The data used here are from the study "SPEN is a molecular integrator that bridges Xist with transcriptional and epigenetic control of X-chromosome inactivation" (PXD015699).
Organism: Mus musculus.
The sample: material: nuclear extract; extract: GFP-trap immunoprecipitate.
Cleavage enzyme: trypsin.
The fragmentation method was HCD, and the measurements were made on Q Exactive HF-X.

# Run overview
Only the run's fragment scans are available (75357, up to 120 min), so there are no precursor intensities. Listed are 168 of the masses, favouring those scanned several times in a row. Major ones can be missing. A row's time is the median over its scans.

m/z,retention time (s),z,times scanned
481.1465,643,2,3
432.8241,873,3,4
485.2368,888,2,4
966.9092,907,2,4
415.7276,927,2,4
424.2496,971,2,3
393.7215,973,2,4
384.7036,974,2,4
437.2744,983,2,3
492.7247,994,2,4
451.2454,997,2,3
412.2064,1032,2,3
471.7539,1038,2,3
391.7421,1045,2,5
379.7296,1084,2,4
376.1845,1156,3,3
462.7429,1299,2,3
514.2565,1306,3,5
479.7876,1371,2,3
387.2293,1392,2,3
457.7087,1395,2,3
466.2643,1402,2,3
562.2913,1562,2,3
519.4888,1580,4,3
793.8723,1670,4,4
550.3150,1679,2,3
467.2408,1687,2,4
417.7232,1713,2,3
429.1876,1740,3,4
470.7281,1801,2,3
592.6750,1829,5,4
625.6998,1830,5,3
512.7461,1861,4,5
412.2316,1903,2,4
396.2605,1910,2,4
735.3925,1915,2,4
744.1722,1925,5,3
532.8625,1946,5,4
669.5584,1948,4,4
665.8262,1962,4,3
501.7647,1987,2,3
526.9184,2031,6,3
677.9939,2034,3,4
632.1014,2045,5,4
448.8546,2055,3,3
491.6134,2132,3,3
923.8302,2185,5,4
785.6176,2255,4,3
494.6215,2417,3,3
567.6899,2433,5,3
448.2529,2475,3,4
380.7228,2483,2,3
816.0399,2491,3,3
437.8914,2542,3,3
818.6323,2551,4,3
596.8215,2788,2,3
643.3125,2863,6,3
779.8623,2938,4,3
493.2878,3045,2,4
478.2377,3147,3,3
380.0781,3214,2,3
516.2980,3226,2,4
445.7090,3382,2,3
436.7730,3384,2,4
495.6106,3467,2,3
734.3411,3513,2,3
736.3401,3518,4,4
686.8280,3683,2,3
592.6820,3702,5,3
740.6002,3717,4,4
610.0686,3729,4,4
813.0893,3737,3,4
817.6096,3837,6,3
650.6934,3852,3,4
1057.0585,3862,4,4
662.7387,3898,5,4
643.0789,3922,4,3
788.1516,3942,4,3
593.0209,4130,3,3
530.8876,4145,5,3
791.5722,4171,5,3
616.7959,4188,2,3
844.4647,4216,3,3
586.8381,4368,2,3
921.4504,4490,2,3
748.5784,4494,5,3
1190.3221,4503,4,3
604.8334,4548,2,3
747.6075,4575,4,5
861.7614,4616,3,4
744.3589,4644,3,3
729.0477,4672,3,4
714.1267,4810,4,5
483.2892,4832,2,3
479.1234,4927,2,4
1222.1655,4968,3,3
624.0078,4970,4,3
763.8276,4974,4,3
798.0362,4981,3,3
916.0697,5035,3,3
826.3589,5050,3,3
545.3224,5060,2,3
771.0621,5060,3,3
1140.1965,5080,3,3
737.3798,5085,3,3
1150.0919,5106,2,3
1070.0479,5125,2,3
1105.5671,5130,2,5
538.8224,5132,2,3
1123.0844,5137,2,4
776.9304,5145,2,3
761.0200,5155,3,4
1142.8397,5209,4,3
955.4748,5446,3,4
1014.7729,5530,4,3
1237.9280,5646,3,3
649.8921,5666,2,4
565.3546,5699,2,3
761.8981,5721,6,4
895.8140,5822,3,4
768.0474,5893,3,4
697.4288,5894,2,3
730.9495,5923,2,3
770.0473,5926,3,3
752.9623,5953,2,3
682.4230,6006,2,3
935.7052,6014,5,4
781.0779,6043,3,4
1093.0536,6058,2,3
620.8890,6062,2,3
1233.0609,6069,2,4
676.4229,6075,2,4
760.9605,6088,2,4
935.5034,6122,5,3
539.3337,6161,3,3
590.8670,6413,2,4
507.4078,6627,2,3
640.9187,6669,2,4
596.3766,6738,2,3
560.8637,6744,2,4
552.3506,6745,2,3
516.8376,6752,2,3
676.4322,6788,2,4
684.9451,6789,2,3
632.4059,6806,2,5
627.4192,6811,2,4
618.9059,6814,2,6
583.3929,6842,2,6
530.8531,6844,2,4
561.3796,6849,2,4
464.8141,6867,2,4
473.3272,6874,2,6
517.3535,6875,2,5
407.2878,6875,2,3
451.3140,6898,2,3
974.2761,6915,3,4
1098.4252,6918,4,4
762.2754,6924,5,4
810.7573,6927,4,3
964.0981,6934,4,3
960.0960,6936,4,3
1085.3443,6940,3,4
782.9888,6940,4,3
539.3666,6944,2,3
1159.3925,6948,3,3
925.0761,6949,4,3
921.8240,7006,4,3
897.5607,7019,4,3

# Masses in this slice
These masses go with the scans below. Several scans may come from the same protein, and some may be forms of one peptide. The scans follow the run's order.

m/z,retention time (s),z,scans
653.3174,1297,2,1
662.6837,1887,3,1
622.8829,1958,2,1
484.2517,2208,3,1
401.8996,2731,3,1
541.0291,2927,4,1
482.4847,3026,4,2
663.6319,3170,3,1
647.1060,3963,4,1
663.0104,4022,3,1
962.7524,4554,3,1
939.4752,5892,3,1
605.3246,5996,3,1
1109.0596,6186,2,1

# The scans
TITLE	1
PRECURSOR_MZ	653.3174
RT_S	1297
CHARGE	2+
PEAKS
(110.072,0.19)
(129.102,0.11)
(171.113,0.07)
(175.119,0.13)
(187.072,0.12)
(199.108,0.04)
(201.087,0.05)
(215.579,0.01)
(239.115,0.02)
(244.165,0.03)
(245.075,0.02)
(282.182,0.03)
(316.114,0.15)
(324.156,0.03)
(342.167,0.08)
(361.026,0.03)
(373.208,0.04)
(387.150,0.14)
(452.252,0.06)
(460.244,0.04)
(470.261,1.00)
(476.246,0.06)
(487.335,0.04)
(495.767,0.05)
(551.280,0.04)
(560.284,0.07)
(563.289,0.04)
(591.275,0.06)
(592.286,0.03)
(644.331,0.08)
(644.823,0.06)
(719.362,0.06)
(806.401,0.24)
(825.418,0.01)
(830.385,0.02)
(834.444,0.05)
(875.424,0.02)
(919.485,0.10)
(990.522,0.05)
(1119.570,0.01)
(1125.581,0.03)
Explained peaks: 806.401 y7; 316.114 b3; 387.150 b4; 175.119 y1; 187.072 b2; 919.485 y8; 560.284 y10++; 591.275 y5; 476.246 y4; 719.362 y6; 990.522 y9; 495.767 y9++; 460.244 y8++; 551.280 y10-H2O++; 830.385 b8; 1119.570 y10
Call: ADEALSKDTAER (prob. 99%)

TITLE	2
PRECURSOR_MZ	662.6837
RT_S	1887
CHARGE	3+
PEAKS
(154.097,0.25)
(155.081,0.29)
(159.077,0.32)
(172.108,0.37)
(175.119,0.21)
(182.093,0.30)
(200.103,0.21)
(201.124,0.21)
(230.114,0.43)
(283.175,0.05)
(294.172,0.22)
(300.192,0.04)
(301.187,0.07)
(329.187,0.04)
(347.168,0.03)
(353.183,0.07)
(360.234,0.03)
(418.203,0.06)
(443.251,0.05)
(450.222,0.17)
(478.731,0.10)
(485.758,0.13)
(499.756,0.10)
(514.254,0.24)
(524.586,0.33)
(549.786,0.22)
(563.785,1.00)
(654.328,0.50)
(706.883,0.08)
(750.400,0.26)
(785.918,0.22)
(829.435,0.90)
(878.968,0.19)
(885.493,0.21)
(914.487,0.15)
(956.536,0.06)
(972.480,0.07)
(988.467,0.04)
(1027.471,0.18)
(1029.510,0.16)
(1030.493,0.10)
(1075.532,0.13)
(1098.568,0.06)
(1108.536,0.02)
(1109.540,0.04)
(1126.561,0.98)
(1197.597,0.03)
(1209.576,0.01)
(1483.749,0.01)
Explained peaks: 829.435 y16++; 230.114 b3; 159.077 b2; 750.400 y14++; 785.918 y15++; 175.119 y1; 878.968 y17++; 914.487 y18++; 706.883 y13++
Call: SAAVSASSPEAKDLNGGLRR (prob. 90%)

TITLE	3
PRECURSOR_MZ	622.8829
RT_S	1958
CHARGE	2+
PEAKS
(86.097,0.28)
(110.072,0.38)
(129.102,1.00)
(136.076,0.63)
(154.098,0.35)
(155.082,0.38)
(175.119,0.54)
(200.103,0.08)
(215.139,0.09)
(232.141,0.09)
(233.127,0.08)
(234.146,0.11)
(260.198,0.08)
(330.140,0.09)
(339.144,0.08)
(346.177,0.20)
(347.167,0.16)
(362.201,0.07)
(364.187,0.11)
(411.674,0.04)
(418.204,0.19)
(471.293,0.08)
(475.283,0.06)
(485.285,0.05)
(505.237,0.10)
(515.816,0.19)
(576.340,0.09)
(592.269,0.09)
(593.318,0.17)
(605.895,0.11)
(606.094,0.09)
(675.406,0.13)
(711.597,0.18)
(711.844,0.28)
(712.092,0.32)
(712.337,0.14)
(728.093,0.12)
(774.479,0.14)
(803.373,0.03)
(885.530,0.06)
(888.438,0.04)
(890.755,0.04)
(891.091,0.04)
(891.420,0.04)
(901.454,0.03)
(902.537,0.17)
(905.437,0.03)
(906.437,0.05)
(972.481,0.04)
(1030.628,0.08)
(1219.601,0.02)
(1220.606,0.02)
Explained peaks: 129.102 y1-H2O; 86.097 immonium L/I; 515.816 y9++; 902.537 y8; 774.479 y7; 675.406 y6; 234.146 y2; 576.340 y5; 215.139 b2; 471.293 b4; 1030.628 y9; 362.201 y3; 475.283 y4
Call: TLKQVVTLQSK (prob. 99%)

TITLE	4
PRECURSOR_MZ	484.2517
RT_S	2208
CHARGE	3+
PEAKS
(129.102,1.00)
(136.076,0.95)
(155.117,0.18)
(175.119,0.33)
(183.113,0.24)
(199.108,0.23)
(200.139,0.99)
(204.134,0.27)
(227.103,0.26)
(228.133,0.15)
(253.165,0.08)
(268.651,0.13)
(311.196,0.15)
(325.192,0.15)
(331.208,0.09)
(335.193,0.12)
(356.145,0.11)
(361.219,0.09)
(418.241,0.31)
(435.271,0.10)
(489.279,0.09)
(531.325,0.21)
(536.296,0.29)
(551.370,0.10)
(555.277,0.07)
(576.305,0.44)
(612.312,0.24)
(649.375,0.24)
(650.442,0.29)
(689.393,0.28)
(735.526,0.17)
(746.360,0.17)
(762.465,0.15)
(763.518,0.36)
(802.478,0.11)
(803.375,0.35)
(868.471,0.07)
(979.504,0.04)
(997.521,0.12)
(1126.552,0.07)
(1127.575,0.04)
Explained peaks: 129.102 y1-H2O; 200.139 a2; 136.076 immonium Y; 612.312 y10++; 228.133 b2; 325.192 b3; 997.521 y8; 335.193 y3; 356.145 int PEE; 868.471 y7; 1126.552 y9; 555.277 y9-NH3++; 979.504 y8-H2O
Call: NLPEEYELKSTK (prob. 90%)
Probable second peptide in the scan: LRHEILLSQSVR (3+, m/z 484.29): 175.119 y1; 361.219 y3; 489.279 y4; 536.296 b4; 649.375 b5; 689.393 y6; 762.465 b6; 802.478 y7

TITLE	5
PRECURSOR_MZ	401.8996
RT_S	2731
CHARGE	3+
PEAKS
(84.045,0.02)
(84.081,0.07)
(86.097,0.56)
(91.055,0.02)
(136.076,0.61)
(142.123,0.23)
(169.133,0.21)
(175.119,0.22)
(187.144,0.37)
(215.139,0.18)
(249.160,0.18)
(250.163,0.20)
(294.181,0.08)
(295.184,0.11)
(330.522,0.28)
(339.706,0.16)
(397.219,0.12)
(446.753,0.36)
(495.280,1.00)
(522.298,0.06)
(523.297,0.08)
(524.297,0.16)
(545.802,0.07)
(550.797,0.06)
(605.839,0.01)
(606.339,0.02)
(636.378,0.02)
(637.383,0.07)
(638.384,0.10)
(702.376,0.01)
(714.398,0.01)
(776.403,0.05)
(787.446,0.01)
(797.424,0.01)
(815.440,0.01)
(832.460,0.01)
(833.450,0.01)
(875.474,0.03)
Explained peaks: 495.280 y8++; 86.097 immonium L/I; 187.144 a2; 446.753 y7++; 330.522 y8+++; 175.119 y1; 215.139 b2; 339.706 y5++; 397.219 y6++; 294.181 b3-H2O; 545.802 y9++; 522.298 y4; 776.403 y6-NH3; 875.474 y7-NH3
Call: LTPVDRVFTR (prob. 99%)

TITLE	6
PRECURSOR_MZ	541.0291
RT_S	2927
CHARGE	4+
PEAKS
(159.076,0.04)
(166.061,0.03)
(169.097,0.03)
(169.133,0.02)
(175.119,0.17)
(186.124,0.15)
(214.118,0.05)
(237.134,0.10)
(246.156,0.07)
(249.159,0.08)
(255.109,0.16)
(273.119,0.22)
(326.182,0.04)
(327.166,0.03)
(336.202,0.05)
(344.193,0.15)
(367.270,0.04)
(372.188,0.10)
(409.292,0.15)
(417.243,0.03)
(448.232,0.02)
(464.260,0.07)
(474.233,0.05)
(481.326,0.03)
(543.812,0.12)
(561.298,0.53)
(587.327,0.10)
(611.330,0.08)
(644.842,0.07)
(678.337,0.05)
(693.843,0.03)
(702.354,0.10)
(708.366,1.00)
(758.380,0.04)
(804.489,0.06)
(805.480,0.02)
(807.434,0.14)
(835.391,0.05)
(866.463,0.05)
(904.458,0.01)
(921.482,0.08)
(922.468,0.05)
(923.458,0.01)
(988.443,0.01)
Explained peaks: 175.119 y1; 543.812 y9++; 702.354 y12++; 587.327 y10++; 237.134 b2; 611.330 b5; 644.842 y11++; 464.260 b4; 336.202 b3; 693.843 y12-NH3++; 988.443 b8
Call: VHVQFFDDSPTRGWVSKR (prob. 99%)
Probable second peptide in the scan: GTNVFGSLER (2+, m/z 540.28): 159.076 b2; 273.119 b3; 372.188 b4; 417.243 y3; 561.298 y5; 708.366 y6; 807.434 y7; 921.482 y8

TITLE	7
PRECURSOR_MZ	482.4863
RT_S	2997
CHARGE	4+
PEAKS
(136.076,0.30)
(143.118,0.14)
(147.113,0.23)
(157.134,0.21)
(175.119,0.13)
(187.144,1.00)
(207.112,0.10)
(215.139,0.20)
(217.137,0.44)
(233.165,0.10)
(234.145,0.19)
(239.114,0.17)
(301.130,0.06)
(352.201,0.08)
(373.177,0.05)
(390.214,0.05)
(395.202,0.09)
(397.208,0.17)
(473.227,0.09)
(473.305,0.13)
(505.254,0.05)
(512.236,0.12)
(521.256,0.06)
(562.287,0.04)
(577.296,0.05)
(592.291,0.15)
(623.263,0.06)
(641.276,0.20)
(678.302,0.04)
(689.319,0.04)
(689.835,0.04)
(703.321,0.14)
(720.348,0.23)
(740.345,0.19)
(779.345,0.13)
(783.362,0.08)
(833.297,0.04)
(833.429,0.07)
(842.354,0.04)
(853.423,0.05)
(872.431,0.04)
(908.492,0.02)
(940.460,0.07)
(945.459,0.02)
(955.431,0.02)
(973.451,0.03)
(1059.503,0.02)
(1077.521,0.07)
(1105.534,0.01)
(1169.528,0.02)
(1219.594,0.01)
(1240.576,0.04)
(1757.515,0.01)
Explained peaks: 187.144 a2; 136.076 immonium Y; 147.113 y1; 215.139 b2; 641.276 y5; 740.345 y6; 234.145 y2; 239.114 int TH; 397.208 y3; 512.236 y4; 783.362 y13++; 1077.521 y9; 940.460 y8; 301.130 int HY; 623.263 y5-H2O; 853.423 y7; 689.319 y11++; 1240.576 y10; 1059.503 y9-H2O
Call: TLFSTHYHSLVEDYSK (prob. 99%)

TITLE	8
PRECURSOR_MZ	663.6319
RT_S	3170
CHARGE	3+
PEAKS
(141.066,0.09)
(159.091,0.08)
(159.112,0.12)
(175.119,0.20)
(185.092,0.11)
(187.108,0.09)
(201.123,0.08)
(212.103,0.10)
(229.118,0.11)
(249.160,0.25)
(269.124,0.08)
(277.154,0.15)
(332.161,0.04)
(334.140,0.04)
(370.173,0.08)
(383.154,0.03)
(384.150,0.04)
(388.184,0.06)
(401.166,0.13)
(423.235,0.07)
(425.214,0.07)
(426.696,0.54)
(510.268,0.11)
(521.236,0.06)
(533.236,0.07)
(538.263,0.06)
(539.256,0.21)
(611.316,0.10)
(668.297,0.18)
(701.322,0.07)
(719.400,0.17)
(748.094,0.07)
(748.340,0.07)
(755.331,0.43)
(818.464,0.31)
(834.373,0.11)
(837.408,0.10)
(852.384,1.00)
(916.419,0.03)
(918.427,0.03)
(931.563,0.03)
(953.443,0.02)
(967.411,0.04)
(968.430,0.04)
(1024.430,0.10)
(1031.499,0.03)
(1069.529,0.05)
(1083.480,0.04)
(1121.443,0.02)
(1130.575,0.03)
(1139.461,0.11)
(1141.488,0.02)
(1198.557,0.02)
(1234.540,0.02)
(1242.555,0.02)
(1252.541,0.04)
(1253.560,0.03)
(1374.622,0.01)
Explained peaks: 852.384 y7; 426.696 y7++; 755.331 y6; 539.256 y4; 175.119 y1; 668.297 y5; 401.166 int LDGD; 159.112 int SV-CO; 1139.461 y10; 834.373 y7-H2O; 185.092 int PS; 229.118 int LD; 1024.430 y9; 141.066 b2-H2O; 187.108 int SV; 201.123 int LD-CO; 269.124 b3-H2O; 370.173 b4-H2O; 533.236 b5-H2O; 425.214 y3; 388.184 b4; 1252.541 y11; 967.411 y8; 1121.443 y10-H2O
Call: GTQTYSVLDGDPSENYSR (prob. 99%)

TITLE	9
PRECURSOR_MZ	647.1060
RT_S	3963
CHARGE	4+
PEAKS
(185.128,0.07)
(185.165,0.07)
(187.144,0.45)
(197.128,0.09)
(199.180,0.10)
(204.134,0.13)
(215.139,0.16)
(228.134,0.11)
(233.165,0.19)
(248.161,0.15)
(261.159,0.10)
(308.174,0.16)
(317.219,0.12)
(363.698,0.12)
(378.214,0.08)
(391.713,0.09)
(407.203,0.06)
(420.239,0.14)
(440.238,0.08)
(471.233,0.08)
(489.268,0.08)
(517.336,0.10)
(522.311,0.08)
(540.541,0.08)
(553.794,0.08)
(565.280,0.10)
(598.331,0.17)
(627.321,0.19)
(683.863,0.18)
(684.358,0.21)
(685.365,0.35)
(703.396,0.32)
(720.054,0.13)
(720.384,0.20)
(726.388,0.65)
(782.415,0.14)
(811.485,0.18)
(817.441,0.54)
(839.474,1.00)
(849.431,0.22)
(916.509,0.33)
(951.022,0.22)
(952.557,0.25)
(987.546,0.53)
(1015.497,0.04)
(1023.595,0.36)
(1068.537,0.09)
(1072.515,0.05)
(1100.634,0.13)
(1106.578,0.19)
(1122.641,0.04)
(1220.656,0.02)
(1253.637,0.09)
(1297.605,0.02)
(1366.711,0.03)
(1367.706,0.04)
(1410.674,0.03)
Explained peaks: 187.144 a2; 685.365 b6; 703.396 b19+++; 951.022 y17++; 849.431 y8; 627.321 y11++; 1106.578 b10; 683.863 y12++; 215.139 b2; 308.174 int VAH; 248.161 y2; 782.415 b7; 565.280 y5; 391.713 b7++; 197.128 b2-H2O; 1253.637 y11; 471.233 int VAHY; 489.268 y9++; 440.238 b8++; 553.794 b10++; 522.311 b5; 1367.706 y12 13C; 1366.711 y12
Call: TLVAHYPPVQILFEKGNLSTETK (prob. 99%)
Probable second peptide in the scan: LRVNDQLIAVNGESLLGK (3+, m/z 647.04): 204.134 y2; 317.219 y3; 517.336 y5; 598.331 b5; 726.388 b6; 817.441 y8; 839.474 b7; 916.509 y9; 952.557 b8; 987.546 y10; 1023.595 b9; 1100.634 y11

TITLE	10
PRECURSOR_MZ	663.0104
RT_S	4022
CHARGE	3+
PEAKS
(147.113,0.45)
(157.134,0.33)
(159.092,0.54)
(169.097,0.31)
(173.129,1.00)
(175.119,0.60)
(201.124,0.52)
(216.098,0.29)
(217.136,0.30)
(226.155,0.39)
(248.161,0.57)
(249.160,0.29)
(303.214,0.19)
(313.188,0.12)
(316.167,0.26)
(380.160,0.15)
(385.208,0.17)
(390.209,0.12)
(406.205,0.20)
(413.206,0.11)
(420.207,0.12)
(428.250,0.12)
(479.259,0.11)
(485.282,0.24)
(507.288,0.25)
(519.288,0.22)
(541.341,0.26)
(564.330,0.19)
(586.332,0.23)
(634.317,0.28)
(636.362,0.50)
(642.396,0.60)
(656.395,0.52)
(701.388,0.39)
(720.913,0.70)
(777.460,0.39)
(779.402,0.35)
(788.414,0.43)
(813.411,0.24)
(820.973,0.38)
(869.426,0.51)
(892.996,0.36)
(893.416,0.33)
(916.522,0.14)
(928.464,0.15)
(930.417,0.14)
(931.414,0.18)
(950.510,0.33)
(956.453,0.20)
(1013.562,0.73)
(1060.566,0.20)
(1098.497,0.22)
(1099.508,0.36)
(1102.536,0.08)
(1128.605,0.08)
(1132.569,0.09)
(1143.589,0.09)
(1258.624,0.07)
Explained peaks: 1013.562 y10; 248.161 y2; 147.113 y1; 788.414 y8; 701.388 y7; 779.402 y14++; 216.098 b2; 507.288 y10++; 956.453 b8-H2O; 916.522 y9; 420.207 y4; 313.188 int PKS; 413.206 b4-NH3
Call: QSTLYSFFPKSPALGDTK (prob. 99%)

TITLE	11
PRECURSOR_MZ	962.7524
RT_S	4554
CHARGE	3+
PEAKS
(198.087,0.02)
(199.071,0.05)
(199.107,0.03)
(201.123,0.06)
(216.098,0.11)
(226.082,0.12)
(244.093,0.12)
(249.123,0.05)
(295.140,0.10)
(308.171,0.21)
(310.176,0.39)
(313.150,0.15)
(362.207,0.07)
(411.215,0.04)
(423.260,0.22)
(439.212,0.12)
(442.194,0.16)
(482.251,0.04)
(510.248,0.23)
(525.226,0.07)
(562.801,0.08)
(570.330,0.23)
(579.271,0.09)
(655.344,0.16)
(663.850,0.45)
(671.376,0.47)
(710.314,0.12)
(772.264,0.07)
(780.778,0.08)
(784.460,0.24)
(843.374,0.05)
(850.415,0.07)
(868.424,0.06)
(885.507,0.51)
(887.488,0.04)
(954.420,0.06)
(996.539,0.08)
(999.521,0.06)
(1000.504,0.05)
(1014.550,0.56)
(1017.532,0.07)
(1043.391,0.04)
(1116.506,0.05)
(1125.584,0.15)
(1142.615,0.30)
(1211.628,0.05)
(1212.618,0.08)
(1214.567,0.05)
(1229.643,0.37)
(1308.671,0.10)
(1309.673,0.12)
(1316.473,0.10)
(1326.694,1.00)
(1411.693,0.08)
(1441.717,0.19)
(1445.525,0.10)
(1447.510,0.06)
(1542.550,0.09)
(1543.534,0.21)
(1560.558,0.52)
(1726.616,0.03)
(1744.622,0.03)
Explained peaks: 1326.694 y11; 1014.550 y8; 1560.558 b14; 885.507 y7; 671.376 y5; 663.850 y11++; 310.176 y2; 1229.643 y10; 1142.615 y9; 784.460 y6; 510.248 b5; 570.330 y4; 423.260 y3; 1543.534 b14-NH3; 308.171 b3; 1441.717 y12; 442.194 int PSQE; 1125.584 y9-NH3; 313.150 int PSQ; 1309.673 y11-NH3; 226.082 int E(-h2o)N; 244.093 int NE; 439.212 b4; 216.098 int SQ; 1445.525 b13; 295.140 int PSQ-H2O; 1308.671 y11-H2O; 1542.550 b14-H2O; 780.778 b14++; 996.539 y8-H2O; 1212.618 y10-NH3; 562.801 y9-H2O++; 772.264 b14-NH3++; 362.207 int ITF; 249.123 int TF; 1211.628 y10-H2O; 482.251 a5; 1043.391 b19-NH3++; 411.215 a4; 1726.616 b16-H2O; 198.087 int E(-h2o)N-CO
Call: LGHMACM(ox)VE(-h2o)NECEDPSQETITFLYK (prob. 35%); alternatively LGHMACM(ox)VENE(-h2o)CEDPSQETITFLYK (prob. 35%); alternatively LGHMACM(ox)VENECE(-h2o)DPSQETITFLYK (prob. 15%)
Localization is not certain.

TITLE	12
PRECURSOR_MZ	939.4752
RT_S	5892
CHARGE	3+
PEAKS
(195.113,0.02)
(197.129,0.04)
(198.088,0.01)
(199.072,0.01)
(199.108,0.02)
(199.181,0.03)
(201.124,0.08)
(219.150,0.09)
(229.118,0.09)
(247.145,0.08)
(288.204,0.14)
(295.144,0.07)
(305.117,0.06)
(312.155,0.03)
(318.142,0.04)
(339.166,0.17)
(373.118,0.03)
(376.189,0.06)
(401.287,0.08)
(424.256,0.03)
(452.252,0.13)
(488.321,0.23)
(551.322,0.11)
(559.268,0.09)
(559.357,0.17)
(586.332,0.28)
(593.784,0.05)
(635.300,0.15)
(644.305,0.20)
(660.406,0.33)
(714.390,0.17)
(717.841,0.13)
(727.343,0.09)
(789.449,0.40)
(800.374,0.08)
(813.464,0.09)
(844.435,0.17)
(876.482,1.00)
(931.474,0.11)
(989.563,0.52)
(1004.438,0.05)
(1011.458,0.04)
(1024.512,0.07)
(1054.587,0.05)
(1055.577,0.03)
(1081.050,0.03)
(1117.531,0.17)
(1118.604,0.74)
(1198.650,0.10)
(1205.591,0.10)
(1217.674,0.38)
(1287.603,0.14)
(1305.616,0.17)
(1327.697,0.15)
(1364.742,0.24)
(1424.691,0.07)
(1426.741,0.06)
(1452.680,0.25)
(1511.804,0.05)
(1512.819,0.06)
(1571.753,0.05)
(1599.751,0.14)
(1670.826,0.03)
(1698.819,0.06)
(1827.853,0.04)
Explained peaks: 876.482 y8; 1118.604 y10; 989.563 y9; 789.449 y7; 1217.674 y11; 660.406 y6; 1452.680 b14; 1364.742 y12; 488.321 y4; 644.305 b13-H2O++; 1117.531 b11; 1305.616 b13; 844.435 b8; 559.357 y5; 288.204 y2; 1599.751 b15; 1287.603 b13-H2O; 717.841 b14-H2O++; 931.474 b9; 219.150 int FV-CO; 229.118 int VE; 559.268 b11++; 401.287 y3; 800.374 b15++; 201.124 int LS; 247.145 int FV; 1424.691 a14; 295.144 int FF; 376.189 int FVE; 1698.819 b16; 1512.819 y13 13C; 1511.804 y13; 593.784 b12-H2O++; 1571.753 a15; 1827.853 b17; 1670.826 a16
Call: LGASDRIMSGESTFFVELSETASILR (prob. 99%)

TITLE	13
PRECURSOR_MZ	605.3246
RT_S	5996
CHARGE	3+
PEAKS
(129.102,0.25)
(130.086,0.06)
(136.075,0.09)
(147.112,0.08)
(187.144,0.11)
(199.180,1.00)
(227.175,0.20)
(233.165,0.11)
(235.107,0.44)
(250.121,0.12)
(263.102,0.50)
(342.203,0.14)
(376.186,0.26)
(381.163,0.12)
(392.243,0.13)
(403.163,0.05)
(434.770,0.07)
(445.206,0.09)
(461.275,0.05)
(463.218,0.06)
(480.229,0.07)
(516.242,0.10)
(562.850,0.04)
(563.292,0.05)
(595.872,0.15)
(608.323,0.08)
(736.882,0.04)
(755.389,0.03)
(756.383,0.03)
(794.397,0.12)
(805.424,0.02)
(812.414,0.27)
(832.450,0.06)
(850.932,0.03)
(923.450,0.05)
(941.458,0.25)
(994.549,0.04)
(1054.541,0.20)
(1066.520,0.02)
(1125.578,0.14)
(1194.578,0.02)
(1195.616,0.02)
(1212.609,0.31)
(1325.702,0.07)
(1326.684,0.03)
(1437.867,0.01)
Explained peaks: 199.180 a2; 263.102 int DF; 235.107 int DF-CO; 1212.609 y11; 812.414 y7; 376.186 int IDF; 129.102 y1-H2O; 941.458 y8; 227.175 b2; 1054.541 y9; 1125.578 y10; 342.203 b3; 250.121 y2; 381.163 y3; 794.397 y14++; 147.112 y1; 608.323 y5; 480.229 y4; 1325.702 y12; 130.086 y1-NH3; 463.218 int DFLS; 923.450 y8-H2O; 563.292 y10++; 736.882 y13++; 755.389 y6; 850.932 y15++
Call: IIDFLSALEGFKVMCK (prob. 99%)

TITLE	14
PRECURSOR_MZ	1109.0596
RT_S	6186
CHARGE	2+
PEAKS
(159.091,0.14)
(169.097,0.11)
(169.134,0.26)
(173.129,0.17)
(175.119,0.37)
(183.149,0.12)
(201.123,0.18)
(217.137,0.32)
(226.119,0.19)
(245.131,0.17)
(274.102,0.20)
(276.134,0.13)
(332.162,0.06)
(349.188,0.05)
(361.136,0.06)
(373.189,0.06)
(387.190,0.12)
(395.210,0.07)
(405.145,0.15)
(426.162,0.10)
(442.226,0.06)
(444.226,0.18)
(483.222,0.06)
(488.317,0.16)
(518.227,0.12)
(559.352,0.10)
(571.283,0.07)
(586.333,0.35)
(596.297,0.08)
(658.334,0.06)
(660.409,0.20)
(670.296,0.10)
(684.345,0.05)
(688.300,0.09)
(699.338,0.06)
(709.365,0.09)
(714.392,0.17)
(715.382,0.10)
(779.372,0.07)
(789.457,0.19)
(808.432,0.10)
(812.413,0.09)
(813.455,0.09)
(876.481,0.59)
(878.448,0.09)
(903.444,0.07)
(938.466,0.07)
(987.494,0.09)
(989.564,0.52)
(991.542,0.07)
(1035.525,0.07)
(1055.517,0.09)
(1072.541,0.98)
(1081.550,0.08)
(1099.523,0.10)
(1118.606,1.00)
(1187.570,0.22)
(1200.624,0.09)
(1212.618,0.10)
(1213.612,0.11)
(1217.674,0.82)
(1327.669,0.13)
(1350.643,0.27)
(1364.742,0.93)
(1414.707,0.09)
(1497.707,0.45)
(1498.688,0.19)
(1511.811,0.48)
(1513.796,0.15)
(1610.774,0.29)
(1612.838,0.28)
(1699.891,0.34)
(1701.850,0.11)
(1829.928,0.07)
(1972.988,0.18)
Relative to scan 12, this peptide measures about 599.30 Da lighter. Recurring here: that scan's y6, y7, y8, y9, y10, y11, y12 and y13. Shifted by that mass: scan 12's b8 to 245.131 (b2 here), b11 to 518.227 (b5 here), b16 to 1099.523 (b10 here).
Explained peaks: 1118.606 y10; 1364.742 y12; 1217.674 y11; 876.481 y8; 989.564 y9; 1511.811 y13; 175.119 y1; 1699.891 y15; 217.137 a2; 1612.838 y14; 274.102 int SGE; 660.409 y6; 789.457 y7; 1972.988 y18; 201.123 int LS; 245.131 b2; 173.129 int LS-CO; 488.317 y4; 405.145 int MSGE; 518.227 b5; 1099.523 b10; 559.352 y5; 688.300 b7-H2O; 483.222 int STFF; 361.136 int SGES; 332.162 b3
Call: IMSGESTFFVELSETASILR (prob. 99%)

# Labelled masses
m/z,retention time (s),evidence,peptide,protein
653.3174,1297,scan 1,ADEALSKDTAER,Msh6
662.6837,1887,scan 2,SAAVSASSPEAKDLNGGLRR,Msh6
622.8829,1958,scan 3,TLKQVVTLQSK,Msh6
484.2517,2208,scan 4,NLPEEYELKSTK,Msh6
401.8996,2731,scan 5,LTPVDRVFTR,Msh6
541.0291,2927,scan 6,VHVQFFDDSPTRGWVSKR,Msh6
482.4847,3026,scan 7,TLFSTHYHSLVEDYSK,Msh6
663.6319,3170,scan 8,GTQTYSVLDGDPSENYSR,Msh6
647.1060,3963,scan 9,TLVAHYPPVQILFEKGNLSTETK,Msh6
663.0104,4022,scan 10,QSTLYSFFPKSPALGDTK,Msh6
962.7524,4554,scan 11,LGHMACM(ox)VE(-h2o)NECEDPSQETITFLYK (site uncertain),Msh6
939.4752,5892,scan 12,LGASDRIMSGESTFFVELSETASILR,Msh6
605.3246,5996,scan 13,IIDFLSALEGFKVMCK,Msh6
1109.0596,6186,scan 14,IMSGESTFFVELSETASILR,Msh6

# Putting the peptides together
- Scans 1, 2, 3, 4, 5, 6, 7, 8, 9, 10, 11, 12, 13 and 14: 14 peptides of DNA mismatch repair protein Msh6 (Msh6, P54276). These scans cover residues 4-21, 56-75, 129-146, 179-190, 519-536, 583-605, 852-867, 883-893, 986-997, 1165-1200, 1241-1256 and 1262-1286 of its 1358 residues.